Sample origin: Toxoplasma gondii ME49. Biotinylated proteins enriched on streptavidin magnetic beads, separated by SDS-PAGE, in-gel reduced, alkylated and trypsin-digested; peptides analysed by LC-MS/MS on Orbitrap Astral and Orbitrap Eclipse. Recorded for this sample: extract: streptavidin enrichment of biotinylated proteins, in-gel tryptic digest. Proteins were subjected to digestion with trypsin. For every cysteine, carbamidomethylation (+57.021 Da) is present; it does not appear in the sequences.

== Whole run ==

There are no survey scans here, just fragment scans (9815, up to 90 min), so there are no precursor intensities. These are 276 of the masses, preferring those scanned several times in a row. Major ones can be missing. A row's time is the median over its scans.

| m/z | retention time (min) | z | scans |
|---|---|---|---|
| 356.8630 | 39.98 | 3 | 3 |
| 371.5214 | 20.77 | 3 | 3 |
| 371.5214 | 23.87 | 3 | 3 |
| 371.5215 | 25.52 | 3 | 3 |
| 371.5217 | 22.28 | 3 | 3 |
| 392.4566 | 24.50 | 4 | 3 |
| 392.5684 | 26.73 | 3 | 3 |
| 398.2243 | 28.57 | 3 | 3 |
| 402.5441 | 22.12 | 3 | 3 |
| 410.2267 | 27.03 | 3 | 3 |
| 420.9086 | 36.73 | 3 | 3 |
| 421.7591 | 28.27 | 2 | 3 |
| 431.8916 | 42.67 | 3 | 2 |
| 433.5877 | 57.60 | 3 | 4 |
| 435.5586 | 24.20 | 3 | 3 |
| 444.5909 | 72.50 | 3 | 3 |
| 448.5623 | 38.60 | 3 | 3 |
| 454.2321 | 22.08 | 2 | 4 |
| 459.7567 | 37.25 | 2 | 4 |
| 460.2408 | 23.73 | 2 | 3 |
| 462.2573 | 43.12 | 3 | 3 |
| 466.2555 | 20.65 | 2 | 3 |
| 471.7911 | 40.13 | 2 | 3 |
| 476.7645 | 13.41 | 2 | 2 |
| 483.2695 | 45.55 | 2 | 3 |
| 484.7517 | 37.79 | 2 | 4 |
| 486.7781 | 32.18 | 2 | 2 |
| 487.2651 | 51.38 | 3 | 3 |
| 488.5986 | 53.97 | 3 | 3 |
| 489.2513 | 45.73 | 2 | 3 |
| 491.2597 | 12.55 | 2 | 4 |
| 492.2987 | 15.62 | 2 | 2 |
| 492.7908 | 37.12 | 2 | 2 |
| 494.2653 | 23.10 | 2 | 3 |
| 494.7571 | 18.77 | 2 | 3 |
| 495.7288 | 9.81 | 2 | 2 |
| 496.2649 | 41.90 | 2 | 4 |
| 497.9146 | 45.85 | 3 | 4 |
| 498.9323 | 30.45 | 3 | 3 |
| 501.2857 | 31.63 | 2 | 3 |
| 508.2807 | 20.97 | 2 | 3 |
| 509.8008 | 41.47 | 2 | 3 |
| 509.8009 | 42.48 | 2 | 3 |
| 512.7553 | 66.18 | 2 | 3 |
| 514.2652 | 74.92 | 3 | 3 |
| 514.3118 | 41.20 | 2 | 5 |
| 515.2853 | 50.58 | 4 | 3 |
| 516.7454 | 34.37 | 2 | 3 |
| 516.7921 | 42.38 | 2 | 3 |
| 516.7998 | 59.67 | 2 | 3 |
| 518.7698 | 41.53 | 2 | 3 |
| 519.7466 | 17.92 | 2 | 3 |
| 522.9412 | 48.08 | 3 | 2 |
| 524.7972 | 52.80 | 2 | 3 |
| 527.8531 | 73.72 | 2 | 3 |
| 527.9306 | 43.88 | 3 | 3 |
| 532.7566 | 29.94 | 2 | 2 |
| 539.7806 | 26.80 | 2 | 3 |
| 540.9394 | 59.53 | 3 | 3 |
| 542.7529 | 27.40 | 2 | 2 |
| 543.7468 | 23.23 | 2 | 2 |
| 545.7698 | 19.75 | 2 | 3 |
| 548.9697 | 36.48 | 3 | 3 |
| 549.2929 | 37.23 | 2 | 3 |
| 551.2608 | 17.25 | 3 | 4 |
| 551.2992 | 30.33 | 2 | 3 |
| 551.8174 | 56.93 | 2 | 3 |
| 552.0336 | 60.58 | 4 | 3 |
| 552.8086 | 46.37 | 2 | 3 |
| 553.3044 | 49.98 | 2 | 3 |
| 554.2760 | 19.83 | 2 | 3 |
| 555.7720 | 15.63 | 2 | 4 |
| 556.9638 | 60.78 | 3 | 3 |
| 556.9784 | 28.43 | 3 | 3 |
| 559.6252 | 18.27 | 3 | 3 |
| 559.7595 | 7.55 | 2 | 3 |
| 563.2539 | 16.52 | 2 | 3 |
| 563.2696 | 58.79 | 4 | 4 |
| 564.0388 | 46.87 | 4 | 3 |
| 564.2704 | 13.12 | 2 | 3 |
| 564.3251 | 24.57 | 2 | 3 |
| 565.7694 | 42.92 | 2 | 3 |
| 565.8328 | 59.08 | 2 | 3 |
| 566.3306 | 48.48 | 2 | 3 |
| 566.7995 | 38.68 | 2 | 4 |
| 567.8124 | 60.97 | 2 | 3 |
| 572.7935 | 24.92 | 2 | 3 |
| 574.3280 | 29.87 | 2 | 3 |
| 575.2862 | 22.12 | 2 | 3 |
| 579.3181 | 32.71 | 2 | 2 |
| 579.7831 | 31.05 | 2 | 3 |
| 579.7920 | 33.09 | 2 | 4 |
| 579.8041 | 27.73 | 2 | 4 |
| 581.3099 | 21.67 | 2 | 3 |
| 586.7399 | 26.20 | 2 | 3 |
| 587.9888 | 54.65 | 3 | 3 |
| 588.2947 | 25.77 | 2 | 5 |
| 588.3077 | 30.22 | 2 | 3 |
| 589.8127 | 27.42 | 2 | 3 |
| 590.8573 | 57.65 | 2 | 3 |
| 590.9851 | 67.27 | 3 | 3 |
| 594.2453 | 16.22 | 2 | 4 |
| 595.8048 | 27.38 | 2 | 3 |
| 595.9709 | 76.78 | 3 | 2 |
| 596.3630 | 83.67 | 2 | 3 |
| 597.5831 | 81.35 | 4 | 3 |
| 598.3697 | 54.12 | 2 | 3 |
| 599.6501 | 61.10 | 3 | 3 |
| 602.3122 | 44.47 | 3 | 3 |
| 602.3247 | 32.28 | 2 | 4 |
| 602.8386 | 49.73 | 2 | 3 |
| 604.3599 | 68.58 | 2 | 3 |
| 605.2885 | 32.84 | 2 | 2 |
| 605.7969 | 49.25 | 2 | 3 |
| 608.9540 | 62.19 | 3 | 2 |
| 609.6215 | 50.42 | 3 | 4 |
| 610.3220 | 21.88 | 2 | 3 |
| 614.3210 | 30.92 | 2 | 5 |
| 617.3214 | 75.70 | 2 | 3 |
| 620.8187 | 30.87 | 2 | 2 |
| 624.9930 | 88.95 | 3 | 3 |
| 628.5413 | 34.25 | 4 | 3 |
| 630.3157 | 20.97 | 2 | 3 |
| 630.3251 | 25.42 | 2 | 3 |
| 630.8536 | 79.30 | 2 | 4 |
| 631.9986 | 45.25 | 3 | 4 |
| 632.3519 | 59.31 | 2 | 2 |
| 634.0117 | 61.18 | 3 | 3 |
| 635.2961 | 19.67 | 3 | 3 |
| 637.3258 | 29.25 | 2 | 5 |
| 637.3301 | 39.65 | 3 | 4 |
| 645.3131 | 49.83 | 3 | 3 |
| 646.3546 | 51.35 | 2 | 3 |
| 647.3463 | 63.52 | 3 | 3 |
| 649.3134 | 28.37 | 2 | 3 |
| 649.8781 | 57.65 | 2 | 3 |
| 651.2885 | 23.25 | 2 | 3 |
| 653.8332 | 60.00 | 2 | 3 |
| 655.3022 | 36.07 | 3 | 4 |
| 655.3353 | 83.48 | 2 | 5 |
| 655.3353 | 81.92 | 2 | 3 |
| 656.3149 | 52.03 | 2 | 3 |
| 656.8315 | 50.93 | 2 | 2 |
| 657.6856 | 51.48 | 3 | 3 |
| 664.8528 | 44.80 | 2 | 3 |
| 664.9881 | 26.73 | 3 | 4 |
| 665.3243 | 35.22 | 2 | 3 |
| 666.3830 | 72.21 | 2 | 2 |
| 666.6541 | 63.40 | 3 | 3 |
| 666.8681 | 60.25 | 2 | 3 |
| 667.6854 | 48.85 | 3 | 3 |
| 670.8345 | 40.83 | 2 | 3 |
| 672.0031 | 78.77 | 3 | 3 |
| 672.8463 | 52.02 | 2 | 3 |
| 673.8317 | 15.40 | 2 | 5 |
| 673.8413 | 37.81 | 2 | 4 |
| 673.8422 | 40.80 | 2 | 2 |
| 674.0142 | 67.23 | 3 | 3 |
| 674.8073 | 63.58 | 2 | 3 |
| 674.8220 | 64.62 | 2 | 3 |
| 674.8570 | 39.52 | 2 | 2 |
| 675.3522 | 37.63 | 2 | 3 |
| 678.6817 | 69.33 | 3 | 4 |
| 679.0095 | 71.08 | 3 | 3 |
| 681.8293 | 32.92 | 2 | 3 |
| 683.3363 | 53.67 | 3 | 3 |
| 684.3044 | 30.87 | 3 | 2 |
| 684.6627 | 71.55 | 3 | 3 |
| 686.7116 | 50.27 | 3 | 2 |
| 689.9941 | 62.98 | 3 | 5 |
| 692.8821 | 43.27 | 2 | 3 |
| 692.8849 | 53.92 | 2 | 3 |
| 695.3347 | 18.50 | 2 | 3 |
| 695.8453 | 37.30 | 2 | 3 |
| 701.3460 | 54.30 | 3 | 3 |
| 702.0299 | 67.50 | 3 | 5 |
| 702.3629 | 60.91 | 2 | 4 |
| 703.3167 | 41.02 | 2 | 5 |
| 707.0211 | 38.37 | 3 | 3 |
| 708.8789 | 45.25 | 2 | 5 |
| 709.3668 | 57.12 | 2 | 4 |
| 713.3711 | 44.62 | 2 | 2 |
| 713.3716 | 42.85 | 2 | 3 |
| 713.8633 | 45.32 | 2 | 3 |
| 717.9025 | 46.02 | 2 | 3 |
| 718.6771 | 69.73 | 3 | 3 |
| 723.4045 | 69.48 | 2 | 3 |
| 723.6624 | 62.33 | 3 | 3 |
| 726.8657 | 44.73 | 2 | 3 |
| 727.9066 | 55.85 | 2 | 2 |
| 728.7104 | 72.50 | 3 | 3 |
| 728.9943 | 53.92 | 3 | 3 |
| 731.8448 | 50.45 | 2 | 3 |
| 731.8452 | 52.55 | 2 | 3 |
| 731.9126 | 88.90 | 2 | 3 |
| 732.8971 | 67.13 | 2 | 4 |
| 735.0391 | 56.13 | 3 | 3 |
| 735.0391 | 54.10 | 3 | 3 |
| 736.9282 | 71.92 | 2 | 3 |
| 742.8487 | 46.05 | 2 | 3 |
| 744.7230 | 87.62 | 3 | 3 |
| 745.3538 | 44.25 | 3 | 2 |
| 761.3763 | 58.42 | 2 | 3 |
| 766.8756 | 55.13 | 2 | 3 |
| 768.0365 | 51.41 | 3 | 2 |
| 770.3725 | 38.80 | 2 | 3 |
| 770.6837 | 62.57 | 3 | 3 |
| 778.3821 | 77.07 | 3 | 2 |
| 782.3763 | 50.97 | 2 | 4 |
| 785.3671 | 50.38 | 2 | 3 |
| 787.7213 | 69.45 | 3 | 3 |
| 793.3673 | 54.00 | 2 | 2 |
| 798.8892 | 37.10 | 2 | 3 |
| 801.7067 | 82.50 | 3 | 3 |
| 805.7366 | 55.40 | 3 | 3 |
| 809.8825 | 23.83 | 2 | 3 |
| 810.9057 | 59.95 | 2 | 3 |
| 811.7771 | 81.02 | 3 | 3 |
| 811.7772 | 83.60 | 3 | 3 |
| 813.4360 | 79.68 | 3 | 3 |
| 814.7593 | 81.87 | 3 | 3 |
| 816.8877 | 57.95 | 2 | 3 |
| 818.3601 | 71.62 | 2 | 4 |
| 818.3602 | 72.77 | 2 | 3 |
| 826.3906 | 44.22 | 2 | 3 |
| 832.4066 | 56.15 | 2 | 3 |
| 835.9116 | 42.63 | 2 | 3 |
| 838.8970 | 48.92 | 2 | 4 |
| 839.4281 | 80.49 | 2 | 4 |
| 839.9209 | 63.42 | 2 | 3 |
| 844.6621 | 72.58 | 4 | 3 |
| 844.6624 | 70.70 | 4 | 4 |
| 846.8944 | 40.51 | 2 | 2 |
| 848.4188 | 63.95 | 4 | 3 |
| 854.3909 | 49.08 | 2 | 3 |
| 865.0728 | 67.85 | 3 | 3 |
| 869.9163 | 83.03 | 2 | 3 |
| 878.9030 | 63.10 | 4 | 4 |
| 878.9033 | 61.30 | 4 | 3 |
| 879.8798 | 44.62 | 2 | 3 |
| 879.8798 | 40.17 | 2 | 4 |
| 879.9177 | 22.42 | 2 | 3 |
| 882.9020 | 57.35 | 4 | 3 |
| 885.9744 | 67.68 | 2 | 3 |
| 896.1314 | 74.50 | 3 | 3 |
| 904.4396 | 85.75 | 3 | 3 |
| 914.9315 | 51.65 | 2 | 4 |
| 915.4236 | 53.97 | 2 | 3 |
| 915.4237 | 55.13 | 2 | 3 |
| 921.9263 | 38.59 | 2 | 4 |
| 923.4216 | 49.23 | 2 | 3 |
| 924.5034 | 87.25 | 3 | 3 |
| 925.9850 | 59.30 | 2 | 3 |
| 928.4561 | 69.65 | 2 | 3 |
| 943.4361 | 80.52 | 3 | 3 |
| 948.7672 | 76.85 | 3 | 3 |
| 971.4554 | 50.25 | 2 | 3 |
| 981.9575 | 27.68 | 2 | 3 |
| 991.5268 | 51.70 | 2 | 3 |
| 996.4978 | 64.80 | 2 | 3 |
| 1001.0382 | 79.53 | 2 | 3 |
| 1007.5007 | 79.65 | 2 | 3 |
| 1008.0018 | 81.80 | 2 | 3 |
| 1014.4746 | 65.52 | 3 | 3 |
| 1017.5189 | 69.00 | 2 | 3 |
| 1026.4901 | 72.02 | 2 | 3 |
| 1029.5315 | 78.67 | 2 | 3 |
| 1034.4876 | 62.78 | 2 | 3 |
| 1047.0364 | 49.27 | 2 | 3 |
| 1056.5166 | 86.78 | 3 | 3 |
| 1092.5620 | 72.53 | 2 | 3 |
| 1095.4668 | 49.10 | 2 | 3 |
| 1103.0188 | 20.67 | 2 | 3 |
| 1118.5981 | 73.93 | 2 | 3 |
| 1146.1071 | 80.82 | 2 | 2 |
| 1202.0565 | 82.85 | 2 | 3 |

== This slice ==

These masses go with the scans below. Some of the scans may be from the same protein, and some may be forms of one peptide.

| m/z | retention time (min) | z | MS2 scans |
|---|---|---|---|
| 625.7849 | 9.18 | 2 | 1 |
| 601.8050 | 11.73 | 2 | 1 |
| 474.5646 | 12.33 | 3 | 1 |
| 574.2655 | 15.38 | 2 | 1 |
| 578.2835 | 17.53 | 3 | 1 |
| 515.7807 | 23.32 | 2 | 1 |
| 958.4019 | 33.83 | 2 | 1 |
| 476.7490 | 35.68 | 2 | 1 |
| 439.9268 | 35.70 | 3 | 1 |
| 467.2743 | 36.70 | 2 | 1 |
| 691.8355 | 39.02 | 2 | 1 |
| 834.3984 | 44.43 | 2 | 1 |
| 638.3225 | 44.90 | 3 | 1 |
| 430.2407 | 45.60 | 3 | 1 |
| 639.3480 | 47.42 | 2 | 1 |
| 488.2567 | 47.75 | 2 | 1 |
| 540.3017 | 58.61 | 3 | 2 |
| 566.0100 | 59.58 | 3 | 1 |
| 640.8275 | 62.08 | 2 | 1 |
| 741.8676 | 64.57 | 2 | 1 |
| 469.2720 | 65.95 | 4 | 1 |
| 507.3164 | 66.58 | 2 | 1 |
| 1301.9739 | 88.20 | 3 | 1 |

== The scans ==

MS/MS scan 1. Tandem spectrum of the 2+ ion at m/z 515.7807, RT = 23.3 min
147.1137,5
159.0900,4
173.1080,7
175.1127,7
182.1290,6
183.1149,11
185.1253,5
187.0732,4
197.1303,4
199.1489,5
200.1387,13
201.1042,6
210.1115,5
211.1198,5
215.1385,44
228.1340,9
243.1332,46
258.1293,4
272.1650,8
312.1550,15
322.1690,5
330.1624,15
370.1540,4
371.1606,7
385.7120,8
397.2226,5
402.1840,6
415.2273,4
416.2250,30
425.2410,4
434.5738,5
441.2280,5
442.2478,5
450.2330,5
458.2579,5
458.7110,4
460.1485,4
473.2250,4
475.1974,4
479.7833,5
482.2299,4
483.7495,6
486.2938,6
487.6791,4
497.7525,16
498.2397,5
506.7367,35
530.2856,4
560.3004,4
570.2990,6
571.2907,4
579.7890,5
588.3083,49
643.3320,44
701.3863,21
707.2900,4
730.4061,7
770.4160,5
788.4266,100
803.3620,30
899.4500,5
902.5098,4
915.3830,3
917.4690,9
Best hit: LESLATPGSR, secure, 99%
Protein: AP2 domain transcription factor AP2VIIb-3 (AP2VIIB3, S8GBD9)
Fragment assignments: 215.1385 (a2), 243.1332 (b2), 312.1550 (b3-18), 330.1624 (b3), 385.7120 (y8-18(2+)), 416.2250 (y4), 425.2410 (b4-18), 450.2330 (y9-18(2+)), 570.2990 (y6-18), 571.2907 (y6-17), 588.3083 (y6), 701.3863 (y7), 770.4160 (y8-18), 788.4266 (y8), 899.4500 (y9-18), 917.4690 (y9)

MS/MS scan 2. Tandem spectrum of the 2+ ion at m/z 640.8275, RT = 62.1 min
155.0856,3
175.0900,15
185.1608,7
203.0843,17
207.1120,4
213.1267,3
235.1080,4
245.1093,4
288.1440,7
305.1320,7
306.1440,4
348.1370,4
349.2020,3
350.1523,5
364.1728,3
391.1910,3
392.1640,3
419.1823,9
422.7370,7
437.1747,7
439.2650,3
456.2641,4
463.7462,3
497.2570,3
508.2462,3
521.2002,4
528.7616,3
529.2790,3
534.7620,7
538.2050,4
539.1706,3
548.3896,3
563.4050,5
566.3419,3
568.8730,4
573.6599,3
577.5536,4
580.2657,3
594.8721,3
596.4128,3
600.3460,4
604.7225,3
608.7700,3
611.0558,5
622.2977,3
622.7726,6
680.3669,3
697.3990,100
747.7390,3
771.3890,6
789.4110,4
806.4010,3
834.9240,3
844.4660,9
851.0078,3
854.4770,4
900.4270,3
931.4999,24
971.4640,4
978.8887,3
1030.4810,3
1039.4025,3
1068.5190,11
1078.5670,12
Best hit: AMFSFPGSPALR, probable, 90%
Protein: AP2 domain transcription factor AP2VIIb-3 (AP2VIIB3, S8GBD9)
Fragment assignments: 175.0900 (a2), 203.0843 (b2), 207.1120 (internal-FS-28), 235.1080 (internal-FS), 349.2020 (y7(2+)), 350.1523 (b3), 422.7370 (y8(2+)), 439.2650 (y4-17), 600.3460 (y6), 680.3669 (y7-17), 697.3990 (y7), 844.4660 (y8), 931.4999 (y9), 1078.5670 (y10)

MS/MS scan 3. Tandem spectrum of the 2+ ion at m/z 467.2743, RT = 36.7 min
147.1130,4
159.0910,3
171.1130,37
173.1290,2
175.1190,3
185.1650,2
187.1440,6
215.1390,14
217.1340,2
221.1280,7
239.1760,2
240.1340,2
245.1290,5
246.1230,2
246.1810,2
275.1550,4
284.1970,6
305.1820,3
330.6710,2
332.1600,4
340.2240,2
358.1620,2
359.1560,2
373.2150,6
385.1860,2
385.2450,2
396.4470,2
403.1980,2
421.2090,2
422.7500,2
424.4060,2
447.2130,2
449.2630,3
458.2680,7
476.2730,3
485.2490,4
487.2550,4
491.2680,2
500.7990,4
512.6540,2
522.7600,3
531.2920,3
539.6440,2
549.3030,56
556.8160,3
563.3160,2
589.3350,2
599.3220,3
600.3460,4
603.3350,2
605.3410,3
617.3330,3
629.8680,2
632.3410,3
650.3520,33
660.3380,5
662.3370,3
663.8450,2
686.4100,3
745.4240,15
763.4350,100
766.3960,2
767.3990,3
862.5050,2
Best hit: AVLTPFSAK, secure, 99%
Protein: AP2 domain transcription factor AP2VIIb-3 (AP2VIIB3, S8GBD9)
Fragment assignments: 147.1130 (y1), 171.1130 (b2), 187.1440 (internal-LT-28), 215.1390 (internal-LT), 217.1340 (internal-PF-28), 245.1290 (internal-PF), 275.1550 (y5(2+)), 284.1970 (b3), 305.1820 (y3), 332.1600 (internal-PFS), 373.2150 (y7-18(2+)), 385.2450 (b4), 403.1980 (internal-PFSA), 422.7500 (y8-18(2+)), 458.2680 (precursor-18(2+)), 531.2920 (y5-18), 549.3030 (y5), 632.3410 (y6-18), 650.3520 (y6), 745.4240 (y7-18), 763.4350 (y7), 862.5050 (y8)

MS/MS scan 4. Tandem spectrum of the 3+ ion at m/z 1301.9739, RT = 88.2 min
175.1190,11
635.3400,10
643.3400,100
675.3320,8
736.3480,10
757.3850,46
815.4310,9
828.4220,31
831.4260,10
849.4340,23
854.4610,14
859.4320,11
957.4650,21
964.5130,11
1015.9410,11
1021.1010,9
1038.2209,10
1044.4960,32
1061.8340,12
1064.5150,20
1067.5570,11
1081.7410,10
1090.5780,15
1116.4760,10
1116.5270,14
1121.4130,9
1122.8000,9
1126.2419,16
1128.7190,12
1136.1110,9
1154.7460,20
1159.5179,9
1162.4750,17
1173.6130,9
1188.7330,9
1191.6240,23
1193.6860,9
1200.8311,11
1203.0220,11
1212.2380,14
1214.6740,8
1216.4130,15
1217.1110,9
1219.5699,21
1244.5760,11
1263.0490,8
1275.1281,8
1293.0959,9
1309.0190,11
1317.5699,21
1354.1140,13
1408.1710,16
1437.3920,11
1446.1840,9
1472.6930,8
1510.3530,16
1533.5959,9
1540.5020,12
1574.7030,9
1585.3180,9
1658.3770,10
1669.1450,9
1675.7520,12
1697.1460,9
Best hit: LASSLYDVLQTPESGTAVVLGQTAEEEASEANPELER, probable, 90%
Protein: AP2 domain transcription factor AP2VIIb-3 (AP2VIIB3, S8GBD9)
Fragment assignments: 175.1190 (y1), 635.3400 (b6), 643.3400 (y5), 757.3850 (y6), 828.4220 (y7), 831.4260 (b8-18), 849.4340 (b8), 957.4650 (y8), 1044.4960 (y9), 1090.5780 (b10), 1173.6130 (b11-18), 1191.6240 (b11), 1244.5760 (y11)

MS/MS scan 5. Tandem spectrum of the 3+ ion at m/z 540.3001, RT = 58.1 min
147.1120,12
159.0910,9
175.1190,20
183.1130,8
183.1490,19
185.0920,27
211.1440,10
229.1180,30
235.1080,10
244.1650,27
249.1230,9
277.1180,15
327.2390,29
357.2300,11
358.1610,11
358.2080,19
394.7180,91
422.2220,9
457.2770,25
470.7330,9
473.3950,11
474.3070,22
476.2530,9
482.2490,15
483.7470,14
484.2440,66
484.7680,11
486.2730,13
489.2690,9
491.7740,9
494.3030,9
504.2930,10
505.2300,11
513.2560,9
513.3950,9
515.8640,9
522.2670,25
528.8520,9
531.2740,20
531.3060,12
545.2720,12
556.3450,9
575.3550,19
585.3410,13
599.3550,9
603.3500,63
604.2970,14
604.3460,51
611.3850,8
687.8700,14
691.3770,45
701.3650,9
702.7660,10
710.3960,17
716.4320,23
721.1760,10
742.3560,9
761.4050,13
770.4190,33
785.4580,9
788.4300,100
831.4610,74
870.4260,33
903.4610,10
Best hit: KVVFELDPSFVNPK, secure, 99%
Protein: Gas41, putative (TGME49_215730, A0A125YVF1)
Fragment assignments: 147.1120 (y1), 185.0920 (internal-PS), 211.1440 (b2-17), 229.1180 (internal-LD), 235.1080 (internal-SF), 244.1650 (y2), 249.1230 (internal-FE-28), 277.1180 (internal-FE), 327.2390 (b3), 358.1610 (internal-ELD), 358.2080 (y3), 394.7180 (y7(2+)), 457.2770 (y4), 474.3070 (b4), 489.2690 (internal-VFEL), 505.2300 (internal-FELD), 545.2720 (internal-PSFVN), 575.3550 (a5), 585.3410 (b5-18), 603.3500 (b5), 604.3460 (y5), 691.3770 (y6), 716.4320 (b6), 770.4190 (y7-18), 788.4300 (y7), 831.4610 (b7), 903.4610 (y8)

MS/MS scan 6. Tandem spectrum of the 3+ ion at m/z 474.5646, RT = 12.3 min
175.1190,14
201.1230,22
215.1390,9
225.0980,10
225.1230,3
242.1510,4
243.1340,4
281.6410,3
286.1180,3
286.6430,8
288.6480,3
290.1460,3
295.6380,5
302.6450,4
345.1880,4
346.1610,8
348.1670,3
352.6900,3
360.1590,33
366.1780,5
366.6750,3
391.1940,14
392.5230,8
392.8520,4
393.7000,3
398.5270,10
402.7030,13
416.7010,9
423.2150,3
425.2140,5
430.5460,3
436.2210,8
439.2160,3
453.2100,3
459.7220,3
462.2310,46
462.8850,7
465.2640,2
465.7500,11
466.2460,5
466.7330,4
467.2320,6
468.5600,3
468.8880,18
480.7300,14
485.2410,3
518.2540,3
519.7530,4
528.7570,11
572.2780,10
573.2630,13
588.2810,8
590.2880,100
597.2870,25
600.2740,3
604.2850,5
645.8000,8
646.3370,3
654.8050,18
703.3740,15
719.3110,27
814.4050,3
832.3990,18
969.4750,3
Best hit: DLHSHEIQATDR, secure, 99%
Protein: AP2 domain transcription factor AP2VIIb-3 (AP2VIIB3, S8GBD9)
Fragment assignments: 175.1190 (y1), 201.1230 (a2), 215.1390 (internal-EI-28), 225.0980 (internal-HS), 225.1230 (internal-EI-18), 242.1510 (internal-IQ), 243.1340 (internal-EI), 286.6430 (y5-18(2+)), 290.1460 (y2), 295.6380 (b5(2+)), 348.1670 (b3-18), 360.1590 (b6(2+)), 366.1780 (b3), 391.1940 (y3), 398.5270 (y10(3+)), 416.7010 (b7(2+)), 425.2140 (a4), 436.2210 (y11(3+)), 453.2100 (b4), 462.2310 (y4), 468.5600 (precursor-18(3+)), 468.8880 (precursor-17(3+)), 480.7300 (b8(2+)), 485.2410 (y8(2+)), 519.7530 (y9-18(2+)), 528.7570 (y9(2+)), 572.2780 (y5-18), 573.2630 (y5-17), 588.2810 (y10-18(2+)), 590.2880 (y5), 597.2870 (y10(2+)), 703.3740 (y6), 719.3110 (b6), 814.4050 (y7-18), 832.3990 (b7), 969.4750 (y8)

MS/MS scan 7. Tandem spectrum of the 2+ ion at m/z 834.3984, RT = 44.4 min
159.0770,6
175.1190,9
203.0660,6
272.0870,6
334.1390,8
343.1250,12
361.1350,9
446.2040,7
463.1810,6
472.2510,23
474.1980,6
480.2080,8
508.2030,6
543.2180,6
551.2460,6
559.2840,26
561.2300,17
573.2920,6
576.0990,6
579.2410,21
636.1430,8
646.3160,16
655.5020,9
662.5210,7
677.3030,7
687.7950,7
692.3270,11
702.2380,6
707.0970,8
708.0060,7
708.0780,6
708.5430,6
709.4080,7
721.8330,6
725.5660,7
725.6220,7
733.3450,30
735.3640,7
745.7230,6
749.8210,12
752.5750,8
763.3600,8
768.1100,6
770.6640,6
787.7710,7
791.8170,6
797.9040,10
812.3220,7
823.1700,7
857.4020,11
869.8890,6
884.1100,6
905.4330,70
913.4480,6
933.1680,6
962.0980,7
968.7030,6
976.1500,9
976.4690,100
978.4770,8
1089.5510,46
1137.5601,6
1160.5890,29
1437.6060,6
Best hit: DSSAFALAATSSSPAER, secure, 99%
Protein: AP2 domain transcription factor AP2VIIb-3 (AP2VIIB3, S8GBD9)
Fragment assignments: 159.0770 (internal-SA), 175.1190 (y1), 203.0660 (b2), 272.0870 (b3-18), 343.1250 (b4-18), 361.1350 (b4), 472.2510 (y4), 480.2080 (a5), 508.2030 (b5), 551.2460 (a6), 559.2840 (y5), 561.2300 (b6-18), 579.2410 (b6), 646.3160 (y6), 692.3270 (b7), 733.3450 (y7), 735.3640 (a8), 763.3600 (b8), 905.4330 (y9), 976.4690 (y10), 1089.5510 (y11), 1160.5890 (y12)

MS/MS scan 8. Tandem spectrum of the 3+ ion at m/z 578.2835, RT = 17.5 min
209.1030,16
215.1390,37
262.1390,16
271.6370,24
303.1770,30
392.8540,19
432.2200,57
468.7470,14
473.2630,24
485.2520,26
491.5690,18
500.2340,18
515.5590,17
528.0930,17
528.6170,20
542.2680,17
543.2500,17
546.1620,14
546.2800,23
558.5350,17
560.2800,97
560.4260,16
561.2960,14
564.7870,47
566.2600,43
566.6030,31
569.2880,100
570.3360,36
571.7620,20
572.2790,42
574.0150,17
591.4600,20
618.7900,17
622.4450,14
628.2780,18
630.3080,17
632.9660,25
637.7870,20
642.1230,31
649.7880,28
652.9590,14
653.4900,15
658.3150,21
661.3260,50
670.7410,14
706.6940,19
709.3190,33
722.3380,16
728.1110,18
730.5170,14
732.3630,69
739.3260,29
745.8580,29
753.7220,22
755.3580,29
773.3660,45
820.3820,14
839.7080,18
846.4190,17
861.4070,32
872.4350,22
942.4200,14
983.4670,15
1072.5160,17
Best hit: EITKGEDVEATQEAGR, secure, 99%
Protein: AP2 domain transcription factor AP2VIIb-3 (AP2VIIB3, S8GBD9)
Fragment assignments: 215.1390 (a2), 271.6370 (y5-18(2+)), 303.1770 (y3), 432.2200 (y4), 542.2680 (y5-18), 543.2500 (y5-17), 560.2800 (y5), 572.2790 (precursor-18(3+)), 661.3260 (y6), 732.3630 (y7), 745.8580 (y14(2+)), 755.3580 (b7-18), 773.3660 (b7), 861.4070 (y8), 872.4350 (b8), 983.4670 (b9-18), 1072.5160 (b10)

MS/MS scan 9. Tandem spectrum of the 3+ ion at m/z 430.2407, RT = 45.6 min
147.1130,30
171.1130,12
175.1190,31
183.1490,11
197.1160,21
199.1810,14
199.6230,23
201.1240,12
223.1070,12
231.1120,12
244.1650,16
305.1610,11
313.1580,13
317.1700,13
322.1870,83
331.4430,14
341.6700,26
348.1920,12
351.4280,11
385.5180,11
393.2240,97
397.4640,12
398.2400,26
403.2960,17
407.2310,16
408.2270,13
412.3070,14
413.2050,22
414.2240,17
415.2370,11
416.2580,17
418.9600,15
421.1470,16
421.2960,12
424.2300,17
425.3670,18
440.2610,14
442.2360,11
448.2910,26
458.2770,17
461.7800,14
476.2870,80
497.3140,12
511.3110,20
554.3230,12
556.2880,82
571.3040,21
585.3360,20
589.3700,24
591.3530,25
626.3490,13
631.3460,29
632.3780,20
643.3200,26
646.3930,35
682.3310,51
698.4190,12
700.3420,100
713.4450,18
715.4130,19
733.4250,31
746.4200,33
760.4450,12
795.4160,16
Best hit: KTFVLGSYAFR, secure, 99%
Protein: Gas41, putative (TGME49_215730, A0A125YVF1)
Fragment assignments: 171.1130 (internal-LG), 175.1190 (y1), 197.1160 (y3(2+)), 305.1610 (y2-17), 313.1580 (y5-18(2+)), 322.1870 (y2), 341.6700 (y6-18(2+)), 348.1920 (internal-TFV), 393.2240 (y3), 448.2910 (a4), 458.2770 (b4-18), 476.2870 (b4), 556.2880 (y4), 589.3700 (b5), 643.3200 (y5), 646.3930 (b6), 682.3310 (y6-18), 700.3420 (y6), 715.4130 (b7-18), 733.4250 (b7), 795.4160 (y7-18)

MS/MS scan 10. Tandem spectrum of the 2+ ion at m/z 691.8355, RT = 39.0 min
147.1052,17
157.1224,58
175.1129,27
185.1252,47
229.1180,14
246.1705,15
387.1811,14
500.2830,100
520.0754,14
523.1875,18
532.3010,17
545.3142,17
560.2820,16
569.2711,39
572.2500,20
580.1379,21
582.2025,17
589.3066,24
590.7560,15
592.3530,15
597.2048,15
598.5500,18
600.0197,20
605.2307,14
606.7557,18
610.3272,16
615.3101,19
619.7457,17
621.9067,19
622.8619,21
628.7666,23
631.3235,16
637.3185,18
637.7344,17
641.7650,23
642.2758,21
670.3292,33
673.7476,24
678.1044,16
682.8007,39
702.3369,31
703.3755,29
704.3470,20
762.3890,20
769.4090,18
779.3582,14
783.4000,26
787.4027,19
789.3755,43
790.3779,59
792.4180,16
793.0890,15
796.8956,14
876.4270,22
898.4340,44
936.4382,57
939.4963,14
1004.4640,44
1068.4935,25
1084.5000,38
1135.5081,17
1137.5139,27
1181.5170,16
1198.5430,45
Best hit: ALNGEDLTYCVK, secure, 99%
Protein: Gas41, putative (TGME49_215730, A0A125YVF1)
Fragment assignments: 185.1252 (b2), 569.2711 (y4), 670.3292 (y5), 783.4000 (y6), 898.4340 (y7), 1084.5000 (y9), 1181.5170 (y10-17), 1198.5430 (y10)

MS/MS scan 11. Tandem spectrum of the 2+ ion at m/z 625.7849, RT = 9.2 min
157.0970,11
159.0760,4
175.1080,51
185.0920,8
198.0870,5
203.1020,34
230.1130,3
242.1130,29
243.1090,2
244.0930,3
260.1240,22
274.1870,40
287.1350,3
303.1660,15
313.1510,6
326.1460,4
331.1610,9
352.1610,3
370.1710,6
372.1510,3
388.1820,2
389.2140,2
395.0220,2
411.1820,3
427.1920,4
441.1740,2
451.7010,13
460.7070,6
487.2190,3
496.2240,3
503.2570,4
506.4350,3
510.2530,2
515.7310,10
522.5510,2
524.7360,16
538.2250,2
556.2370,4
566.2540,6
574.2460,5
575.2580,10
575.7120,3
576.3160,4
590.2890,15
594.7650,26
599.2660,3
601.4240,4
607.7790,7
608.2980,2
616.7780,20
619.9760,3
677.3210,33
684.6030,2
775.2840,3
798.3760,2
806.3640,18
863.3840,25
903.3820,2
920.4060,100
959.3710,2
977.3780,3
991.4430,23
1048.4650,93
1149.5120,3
Best hit: TTGAGGESSNDVR, secure, 99%
Protein: AP2 domain transcription factor AP2VIIb-3 (AP2VIIB3, S8GBD9)
Fragment assignments: 159.0760 (internal-TG), 175.1080 (a2), 185.0920 (b2-18), 203.1020 (b2), 230.1130 (internal-TGA), 242.1130 (b3-18), 243.1090 (internal-GAGG), 244.0930 (internal-GGE), 260.1240 (b3), 274.1870 (y2), 287.1350 (internal-TGAG), 303.1660 (a4), 313.1510 (b4-18), 331.1610 (b4), 370.1710 (b5-18), 388.1820 (b5), 389.2140 (y3), 427.1920 (b6-18), 451.7010 (y9-18(2+)), 460.7070 (y9(2+)), 487.2190 (y10-18(2+)), 496.2240 (y10(2+)), 503.2570 (y4), 515.7310 (y11-18(2+)), 524.7360 (y11(2+)), 556.2370 (b7-18), 566.2540 (y12-18(2+)), 574.2460 (b7), 575.2580 (y12(2+)), 590.2890 (y5), 616.7780 (precursor-18(2+)), 677.3210 (y6), 806.3640 (y7), 863.3840 (y8), 903.3820 (y9-17), 920.4060 (y9), 959.3710 (b11-18), 977.3780 (b11), 991.4430 (y10), 1048.4650 (y11), 1149.5120 (y12)

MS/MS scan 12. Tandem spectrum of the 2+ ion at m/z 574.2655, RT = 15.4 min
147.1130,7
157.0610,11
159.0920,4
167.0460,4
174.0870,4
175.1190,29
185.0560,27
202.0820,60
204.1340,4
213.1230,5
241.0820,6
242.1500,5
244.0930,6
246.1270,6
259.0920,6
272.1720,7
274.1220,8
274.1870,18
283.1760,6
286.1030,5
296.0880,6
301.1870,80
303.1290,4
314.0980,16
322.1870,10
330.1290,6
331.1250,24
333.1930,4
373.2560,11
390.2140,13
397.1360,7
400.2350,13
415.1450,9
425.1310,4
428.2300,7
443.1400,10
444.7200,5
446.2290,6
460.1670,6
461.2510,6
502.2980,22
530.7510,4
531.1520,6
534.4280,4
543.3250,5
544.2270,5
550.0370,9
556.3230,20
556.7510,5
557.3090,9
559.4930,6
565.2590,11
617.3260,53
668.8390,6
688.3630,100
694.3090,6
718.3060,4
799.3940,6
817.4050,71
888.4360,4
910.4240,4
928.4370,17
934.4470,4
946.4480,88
Best hit: SNEEADEVVR, secure, 99%
Protein: AP2 domain transcription factor AP2VIIb-3 (AP2VIIB3, S8GBD9)
Fragment assignments: 174.0870 (a2), 175.1190 (y1), 185.0560 (b2-17), 202.0820 (b2), 241.0820 (internal-EE-18), 244.0930 (internal-NE), 259.0920 (internal-EE), 274.1870 (y2), 303.1290 (a3), 314.0980 (b3-17), 330.1290 (internal-EEA), 331.1250 (b3), 373.2560 (y3), 443.1400 (b4-17), 460.1670 (b4), 502.2980 (y4), 530.7510 (y9(2+)), 565.2590 (precursor-18(2+)), 617.3260 (y5), 688.3630 (y6), 799.3940 (y7-18), 817.4050 (y7), 928.4370 (y8-18), 946.4480 (y8)

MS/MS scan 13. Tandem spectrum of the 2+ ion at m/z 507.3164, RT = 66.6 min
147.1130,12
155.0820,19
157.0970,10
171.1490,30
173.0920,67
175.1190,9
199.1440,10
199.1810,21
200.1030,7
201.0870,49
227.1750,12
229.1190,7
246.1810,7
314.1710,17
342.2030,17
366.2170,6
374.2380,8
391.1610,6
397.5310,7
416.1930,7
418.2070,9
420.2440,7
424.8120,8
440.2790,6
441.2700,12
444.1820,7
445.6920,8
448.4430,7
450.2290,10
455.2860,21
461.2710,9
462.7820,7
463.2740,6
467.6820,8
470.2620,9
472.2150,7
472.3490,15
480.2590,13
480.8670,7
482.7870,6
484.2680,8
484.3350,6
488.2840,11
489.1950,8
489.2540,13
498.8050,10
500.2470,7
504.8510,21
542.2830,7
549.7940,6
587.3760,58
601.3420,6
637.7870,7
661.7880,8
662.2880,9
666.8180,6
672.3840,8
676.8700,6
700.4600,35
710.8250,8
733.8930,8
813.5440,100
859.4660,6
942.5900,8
Best hit: none found

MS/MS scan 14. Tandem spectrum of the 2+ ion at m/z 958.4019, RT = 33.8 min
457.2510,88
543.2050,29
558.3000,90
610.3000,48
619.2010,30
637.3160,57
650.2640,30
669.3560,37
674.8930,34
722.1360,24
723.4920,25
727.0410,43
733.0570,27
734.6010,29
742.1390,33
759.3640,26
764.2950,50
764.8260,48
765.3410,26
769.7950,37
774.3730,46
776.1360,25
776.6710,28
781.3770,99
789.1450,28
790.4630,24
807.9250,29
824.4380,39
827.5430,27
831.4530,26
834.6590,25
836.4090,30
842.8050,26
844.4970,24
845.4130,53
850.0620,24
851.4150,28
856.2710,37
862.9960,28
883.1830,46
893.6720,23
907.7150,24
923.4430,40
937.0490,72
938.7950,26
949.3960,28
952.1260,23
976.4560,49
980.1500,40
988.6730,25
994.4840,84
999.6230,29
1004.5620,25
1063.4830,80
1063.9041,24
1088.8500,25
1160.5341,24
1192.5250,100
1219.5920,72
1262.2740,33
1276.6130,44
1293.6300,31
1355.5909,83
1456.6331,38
Best hit: GGTDETYESMATDTPGQR, secure, 99%
Protein: AP2 domain transcription factor AP2VIIb-3 (AP2VIIB3, S8GBD9)
Fragment assignments: 457.2510 (y4), 543.2050 (b6-18), 558.3000 (y5), 774.3730 (y7), 845.4130 (y8), 949.3960 (precursor-18(2+)), 976.4560 (y9), 1063.4830 (y10), 1192.5250 (y11), 1355.5909 (y12), 1456.6331 (y13)

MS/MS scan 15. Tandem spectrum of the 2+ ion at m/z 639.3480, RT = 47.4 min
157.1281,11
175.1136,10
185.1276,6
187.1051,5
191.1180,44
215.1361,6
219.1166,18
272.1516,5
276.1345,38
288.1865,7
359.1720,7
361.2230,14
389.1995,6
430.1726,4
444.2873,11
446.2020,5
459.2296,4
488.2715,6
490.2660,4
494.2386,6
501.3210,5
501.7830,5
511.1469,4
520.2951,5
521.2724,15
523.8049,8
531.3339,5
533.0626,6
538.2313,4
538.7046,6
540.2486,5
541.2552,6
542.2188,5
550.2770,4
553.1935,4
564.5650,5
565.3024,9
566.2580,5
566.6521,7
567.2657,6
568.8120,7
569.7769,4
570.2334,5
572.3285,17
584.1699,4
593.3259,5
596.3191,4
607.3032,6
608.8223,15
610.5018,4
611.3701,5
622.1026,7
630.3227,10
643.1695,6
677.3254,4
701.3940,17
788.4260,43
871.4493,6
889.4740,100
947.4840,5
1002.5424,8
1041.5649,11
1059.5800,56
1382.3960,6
Best hit: AFGLTSEQGVLR, secure, 99%
Protein: AP2 domain transcription factor AP2VIIb-3 (AP2VIIB3, S8GBD9)
Fragment assignments: 191.1180 (a2), 276.1345 (b3), 490.2660 (b5), 501.7830 (y9(2+)), 701.3940 (y6), 788.4260 (y7), 889.4740 (y8), 1041.5649 (y10-18), 1059.5800 (y10)

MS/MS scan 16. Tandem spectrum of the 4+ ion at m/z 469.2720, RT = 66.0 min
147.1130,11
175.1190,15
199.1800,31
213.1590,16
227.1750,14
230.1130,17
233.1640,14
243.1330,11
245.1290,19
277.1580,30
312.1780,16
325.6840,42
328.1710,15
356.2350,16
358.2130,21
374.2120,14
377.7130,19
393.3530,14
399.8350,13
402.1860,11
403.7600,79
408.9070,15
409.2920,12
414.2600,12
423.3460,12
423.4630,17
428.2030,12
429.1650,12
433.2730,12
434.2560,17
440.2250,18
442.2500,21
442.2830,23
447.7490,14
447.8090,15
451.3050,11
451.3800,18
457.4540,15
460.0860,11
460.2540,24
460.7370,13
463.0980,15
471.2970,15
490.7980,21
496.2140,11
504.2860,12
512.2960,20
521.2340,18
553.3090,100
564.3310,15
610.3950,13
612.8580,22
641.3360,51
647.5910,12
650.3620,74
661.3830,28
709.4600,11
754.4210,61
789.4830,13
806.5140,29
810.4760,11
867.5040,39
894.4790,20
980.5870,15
Best hit: LARPDPPFLLLESLHR, secure, 99%
Protein: Uncharacterized protein (TGME49_267650, S8EYV4)
Fragment assignments: 175.1190 (y1), 199.1800 (internal-LL-28), 227.1750 (internal-LL), 243.1330 (internal-LE), 245.1290 (internal-PF), 277.1580 (b5(2+)), 312.1780 (y2), 325.6840 (b6(2+)), 358.2130 (internal-PFL), 374.2120 (b7(2+)), 377.7130 (y6(2+)), 408.9070 (y10(3+)), 434.2560 (y7(2+)), 440.2250 (internal-ARPD), 447.7490 (b8(2+)), 471.2970 (internal-PFLL), 490.7980 (y8(2+)), 504.2860 (b9(2+)), 512.2960 (y4), 553.3090 (b5), 564.3310 (y9(2+)), 612.8580 (y10(2+)), 641.3360 (y5), 650.3620 (b6), 661.3830 (y11(2+)), 754.4210 (y6), 867.5040 (y7), 894.4790 (b8), 980.5870 (y8)

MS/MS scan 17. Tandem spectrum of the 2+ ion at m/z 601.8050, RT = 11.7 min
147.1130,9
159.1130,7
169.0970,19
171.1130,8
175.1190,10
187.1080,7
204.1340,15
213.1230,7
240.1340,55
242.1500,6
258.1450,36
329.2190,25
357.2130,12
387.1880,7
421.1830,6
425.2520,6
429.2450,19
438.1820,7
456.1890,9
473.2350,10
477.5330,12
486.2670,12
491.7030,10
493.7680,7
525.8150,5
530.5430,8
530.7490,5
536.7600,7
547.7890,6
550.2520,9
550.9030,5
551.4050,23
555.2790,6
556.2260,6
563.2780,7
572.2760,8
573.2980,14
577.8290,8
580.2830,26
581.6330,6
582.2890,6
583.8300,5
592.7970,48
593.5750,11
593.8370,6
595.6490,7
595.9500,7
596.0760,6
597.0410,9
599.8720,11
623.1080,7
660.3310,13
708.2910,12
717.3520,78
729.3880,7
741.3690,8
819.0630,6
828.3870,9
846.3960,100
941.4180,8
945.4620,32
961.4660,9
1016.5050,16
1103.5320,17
Best hit: VSAVEGSSGPGAGK, secure, 99%
Protein: P21-carboxy-terminal region-binding protein (TGME49_228490, S8F1L1)
Fragment assignments: 147.1130 (y1), 159.1130 (a2), 169.0970 (b2-18), 171.1130 (internal-AV), 187.1080 (b2), 204.1340 (y2), 240.1340 (b3-18), 258.1450 (b3), 329.2190 (a4), 357.2130 (b4), 387.1880 (internal-SAVE), 429.2450 (y5), 473.2350 (y11(2+)), 486.2670 (y6), 573.2980 (y7), 592.7970 (precursor-18(2+)), 660.3310 (y8), 828.3870 (y10-18), 846.3960 (y10), 945.4620 (y11), 1016.5050 (y12), 1103.5320 (y13)

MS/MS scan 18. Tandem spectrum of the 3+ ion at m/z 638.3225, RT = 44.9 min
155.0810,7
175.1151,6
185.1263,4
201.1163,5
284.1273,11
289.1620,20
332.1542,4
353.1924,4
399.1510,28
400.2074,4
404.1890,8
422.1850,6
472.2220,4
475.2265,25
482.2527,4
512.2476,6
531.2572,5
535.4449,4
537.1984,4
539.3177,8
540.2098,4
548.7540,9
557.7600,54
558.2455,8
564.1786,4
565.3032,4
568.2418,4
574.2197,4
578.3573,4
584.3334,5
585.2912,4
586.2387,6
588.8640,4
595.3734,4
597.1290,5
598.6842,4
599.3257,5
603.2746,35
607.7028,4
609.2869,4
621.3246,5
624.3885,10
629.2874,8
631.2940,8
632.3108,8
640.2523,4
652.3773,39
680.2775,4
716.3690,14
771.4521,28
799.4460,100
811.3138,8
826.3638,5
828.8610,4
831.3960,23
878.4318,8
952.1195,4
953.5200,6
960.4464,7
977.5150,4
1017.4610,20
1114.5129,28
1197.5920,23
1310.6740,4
Best hit: RPVEGLFPGEDLQADNR, secure, 99%
Protein: AP2 domain transcription factor AP2VIIb-3 (AP2VIIB3, S8GBD9)
Fragment assignments: 155.0810 (internal-PG), 289.1620 (y2), 399.1510 (internal-PGED), 404.1890 (y3), 475.2265 (y4), 548.7540 (y10-18(2+)), 557.7600 (y10(2+)), 631.2940 (y11(2+)), 652.3773 (b6), 716.3690 (y6), 771.4521 (a7), 799.4460 (b7), 831.3960 (y7), 953.5200 (b9), 960.4464 (y8), 1017.4610 (y9), 1114.5129 (y10), 1197.5920 (b11), 1310.6740 (b12)

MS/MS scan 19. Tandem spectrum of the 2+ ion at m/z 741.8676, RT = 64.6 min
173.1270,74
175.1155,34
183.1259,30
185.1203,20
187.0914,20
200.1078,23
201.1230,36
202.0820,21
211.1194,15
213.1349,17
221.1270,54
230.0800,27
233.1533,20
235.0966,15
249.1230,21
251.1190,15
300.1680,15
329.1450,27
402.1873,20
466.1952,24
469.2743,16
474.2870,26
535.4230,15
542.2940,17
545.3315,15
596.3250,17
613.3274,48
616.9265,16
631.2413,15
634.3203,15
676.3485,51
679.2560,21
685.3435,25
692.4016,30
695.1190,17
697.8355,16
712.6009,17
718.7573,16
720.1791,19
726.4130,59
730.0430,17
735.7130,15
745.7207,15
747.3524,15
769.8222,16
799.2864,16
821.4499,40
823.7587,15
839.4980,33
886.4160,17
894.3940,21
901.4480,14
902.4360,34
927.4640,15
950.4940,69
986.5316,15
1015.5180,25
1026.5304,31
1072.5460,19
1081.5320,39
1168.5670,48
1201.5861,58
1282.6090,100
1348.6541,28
Best hit: TVNSMEEFASLVR, secure, 99%
Protein: Transmembrane protein (TGME49_233220, S8F2E2)
Fragment assignments: 173.1270 (a2), 175.1155 (y1), 201.1230 (b2), 692.4016 (y6), 821.4499 (y7), 950.4940 (y8), 1081.5320 (y9), 1168.5670 (y10), 1282.6090 (y11)

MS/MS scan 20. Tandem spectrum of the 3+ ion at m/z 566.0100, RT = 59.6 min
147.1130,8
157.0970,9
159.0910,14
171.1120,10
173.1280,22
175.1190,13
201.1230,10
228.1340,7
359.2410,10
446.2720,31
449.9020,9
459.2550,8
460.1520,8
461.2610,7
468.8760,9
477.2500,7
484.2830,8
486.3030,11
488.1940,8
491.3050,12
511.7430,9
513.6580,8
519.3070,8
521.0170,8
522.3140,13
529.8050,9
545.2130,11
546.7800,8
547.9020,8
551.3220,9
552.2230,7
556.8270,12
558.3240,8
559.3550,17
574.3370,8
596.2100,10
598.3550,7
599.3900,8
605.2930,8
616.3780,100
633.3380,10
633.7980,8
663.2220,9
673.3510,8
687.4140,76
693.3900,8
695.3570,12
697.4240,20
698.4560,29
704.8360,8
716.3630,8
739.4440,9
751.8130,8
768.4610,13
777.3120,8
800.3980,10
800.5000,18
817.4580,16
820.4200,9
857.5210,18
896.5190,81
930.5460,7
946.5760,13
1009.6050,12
Best hit: KPLSATVAAGLAGISLAR, secure, 99%
Protein: AP2 domain transcription factor AP2VIIb-3 (AP2VIIB3, S8GBD9)
Fragment assignments: 171.1120 (internal-VA), 173.1280 (internal-LS-28), 175.1190 (y1), 201.1230 (internal-LS), 359.2410 (y3), 446.2720 (y4), 559.3550 (y5), 598.3550 (b6), 616.3780 (y6), 687.4140 (y7), 697.4240 (b7), 768.4610 (b8), 800.5000 (y8), 857.5210 (y9), 896.5190 (b10), 1009.6050 (b11)
Looks chimeric with: SPTFVLPLTR [z=2] - 486.3030 (y4), 599.3900 (y5), 698.4560 (y6), 946.5760 (y8)

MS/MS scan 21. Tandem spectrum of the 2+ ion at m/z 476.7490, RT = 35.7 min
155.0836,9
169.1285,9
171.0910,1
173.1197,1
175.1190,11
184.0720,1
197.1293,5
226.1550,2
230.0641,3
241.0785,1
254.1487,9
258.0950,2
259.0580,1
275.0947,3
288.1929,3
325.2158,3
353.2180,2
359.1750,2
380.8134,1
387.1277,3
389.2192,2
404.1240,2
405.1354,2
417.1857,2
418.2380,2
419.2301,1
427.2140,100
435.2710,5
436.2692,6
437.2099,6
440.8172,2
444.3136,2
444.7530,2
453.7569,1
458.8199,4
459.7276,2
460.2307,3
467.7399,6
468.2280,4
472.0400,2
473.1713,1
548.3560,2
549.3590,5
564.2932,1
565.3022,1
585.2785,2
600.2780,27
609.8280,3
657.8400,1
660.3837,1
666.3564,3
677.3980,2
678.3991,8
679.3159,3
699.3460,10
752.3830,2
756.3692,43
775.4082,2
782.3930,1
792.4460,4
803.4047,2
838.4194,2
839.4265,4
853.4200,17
Best hit: VPGVYFDR, secure, 99%
Protein: AP2 domain transcription factor AP2VIIb-3 (AP2VIIB3, S8GBD9)
Fragment assignments: 175.1190 (y1), 197.1293 (b2), 226.1550 (a3), 254.1487 (b3), 353.2180 (b4), 427.2140 (y7(2+)), 437.2099 (y3), 467.7399 (precursor-18(2+)), 600.2780 (y4), 699.3460 (y5), 756.3692 (y6), 853.4200 (y7)

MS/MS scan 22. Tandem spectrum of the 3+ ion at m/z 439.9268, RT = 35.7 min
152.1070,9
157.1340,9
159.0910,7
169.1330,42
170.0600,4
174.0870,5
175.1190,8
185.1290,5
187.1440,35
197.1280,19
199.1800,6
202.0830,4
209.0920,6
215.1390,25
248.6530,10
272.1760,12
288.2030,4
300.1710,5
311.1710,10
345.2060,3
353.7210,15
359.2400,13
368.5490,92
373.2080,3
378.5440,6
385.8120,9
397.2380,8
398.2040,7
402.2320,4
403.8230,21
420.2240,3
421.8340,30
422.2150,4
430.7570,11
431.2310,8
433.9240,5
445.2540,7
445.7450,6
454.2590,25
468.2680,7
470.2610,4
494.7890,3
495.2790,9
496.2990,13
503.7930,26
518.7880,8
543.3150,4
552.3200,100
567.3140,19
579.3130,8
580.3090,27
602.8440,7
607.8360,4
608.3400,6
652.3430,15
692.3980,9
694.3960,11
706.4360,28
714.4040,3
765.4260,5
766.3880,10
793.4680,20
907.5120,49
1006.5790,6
Best hit: LTPVNSPLHALR, secure, 99%
Protein: AP2 domain transcription factor AP2VIIb-3 (AP2VIIB3, S8GBD9)
Fragment assignments: 157.1340 (internal-AL-28), 174.0870 (internal-NS-28), 175.1190 (y1), 185.1290 (internal-AL), 187.1440 (a2), 197.1280 (b2-18), 202.0830 (internal-NS), 215.1390 (b2), 248.6530 (y4(2+)), 288.2030 (y2), 311.1710 (internal-PVN), 345.2060 (y6-17(2+)), 353.7210 (y6(2+)), 359.2400 (y3), 368.5490 (y10(3+)), 397.2380 (y7(2+)), 398.2040 (internal-PVNS), 402.2320 (y11(3+)), 433.9240 (precursor-18(3+)), 445.2540 (y8-18(2+)), 445.7450 (y8-17(2+)), 454.2590 (y8(2+)), 494.7890 (y9-18(2+)), 495.2790 (y9-17(2+)), 496.2990 (y4), 503.7930 (y9(2+)), 543.3150 (y10-18(2+)), 552.3200 (y10(2+)), 602.8440 (y11(2+)), 608.3400 (internal-PVNSPL), 706.4360 (y6), 793.4680 (y7), 907.5120 (y8), 1006.5790 (y9)

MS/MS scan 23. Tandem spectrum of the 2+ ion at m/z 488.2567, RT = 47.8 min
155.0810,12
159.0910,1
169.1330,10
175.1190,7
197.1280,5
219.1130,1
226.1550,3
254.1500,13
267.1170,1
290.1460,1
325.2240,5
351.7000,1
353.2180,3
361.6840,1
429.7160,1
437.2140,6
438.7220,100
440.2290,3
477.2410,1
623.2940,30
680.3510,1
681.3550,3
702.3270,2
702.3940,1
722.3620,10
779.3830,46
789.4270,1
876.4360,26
Best hit: VPGVWFDR, secure, 99%
Protein: AP2 domain transcription factor AP2VIIb-3 (AP2VIIB3, S8GBD9)
Fragment assignments: 155.0810 (internal-PG), 159.0910 (imm(W)), 169.1330 (a2), 175.1190 (y1), 197.1280 (b2), 226.1550 (a3), 254.1500 (b3), 290.1460 (y2), 325.2240 (a4), 353.2180 (b4), 361.6840 (y5(2+)), 429.7160 (y7-18(2+)), 437.2140 (y3), 438.7220 (y7(2+)), 440.2290 (internal-PGVW), 623.2940 (y4), 702.3270 (internal-PGVWFD), 722.3620 (y5), 779.3830 (y6), 876.4360 (y7)

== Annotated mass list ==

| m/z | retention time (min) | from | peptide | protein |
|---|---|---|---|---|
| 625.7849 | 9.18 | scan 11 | TTGAGGESSNDVR | AP2VIIB3 |
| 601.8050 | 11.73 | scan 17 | VSAVEGSSGPGAGK | P21-carboxy-terminal region-binding protein (S8F1L1) |
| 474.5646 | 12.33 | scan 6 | DLHSHEIQATDR | AP2VIIB3 |
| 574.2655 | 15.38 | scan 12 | SNEEADEVVR | AP2VIIB3 |
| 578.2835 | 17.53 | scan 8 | EITKGEDVEATQEAGR | AP2VIIB3 |
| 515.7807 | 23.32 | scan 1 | LESLATPGSR | AP2VIIB3 |
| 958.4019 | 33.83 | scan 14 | GGTDETYESMATDTPGQR | AP2VIIB3 |
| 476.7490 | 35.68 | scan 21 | VPGVYFDR | AP2VIIB3 |
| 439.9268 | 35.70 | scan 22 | LTPVNSPLHALR | AP2VIIB3 |
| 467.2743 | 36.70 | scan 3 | AVLTPFSAK | AP2VIIB3 |
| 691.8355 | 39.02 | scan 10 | ALNGEDLTYCVK | Gas41, putative (A0A125YVF1) |
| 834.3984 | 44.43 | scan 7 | DSSAFALAATSSSPAER | AP2VIIB3 |
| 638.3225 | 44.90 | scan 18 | RPVEGLFPGEDLQADNR | AP2VIIB3 |
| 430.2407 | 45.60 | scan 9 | KTFVLGSYAFR | Gas41, putative (A0A125YVF1) |
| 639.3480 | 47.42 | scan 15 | AFGLTSEQGVLR | AP2VIIB3 |
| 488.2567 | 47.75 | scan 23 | VPGVWFDR | AP2VIIB3 |
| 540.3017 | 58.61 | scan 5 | KVVFELDPSFVNPK | Gas41, putative (A0A125YVF1) |
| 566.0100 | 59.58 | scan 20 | KPLSATVAAGLAGISLAR | AP2VIIB3 |
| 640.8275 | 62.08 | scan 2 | AMFSFPGSPALR | AP2VIIB3 |
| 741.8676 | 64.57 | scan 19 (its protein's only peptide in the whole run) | TVNSMEEFASLVR | Transmembrane protein (S8F2E2) (rests on one peptide) |
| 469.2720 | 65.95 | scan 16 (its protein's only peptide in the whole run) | LARPDPPFLLLESLHR | Uncharacterized protein (S8EYV4) (rests on one peptide) |
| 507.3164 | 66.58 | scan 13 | not assigned | - |
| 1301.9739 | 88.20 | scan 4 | LASSLYDVLQTPESGTAVVLGQTAEEEASEANPELER | AP2VIIB3 |

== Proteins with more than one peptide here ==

- Scans 1, 2, 3, 4, 6, 7, 8, 11, 12, 14, 15, 18, 20, 21, 22 and 23: 16 peptides of AP2 domain transcription factor AP2VIIb-3 (AP2VIIB3, S8GBD9). These scans cover residues 443-454, 571-592, 620-628, 697-723, 763-770, 812-829, 851-862, 1378-1395, 1465-1489, 1602-1609, 1620-1636 and 2072-2124 of its 2287 residues.
- Scans 5, 9 and 10: 3 peptides of Gas41, putative (TGME49_215730, A0A125YVF1). These scans cover residues 63-73 and 95-120 of its 517 residues.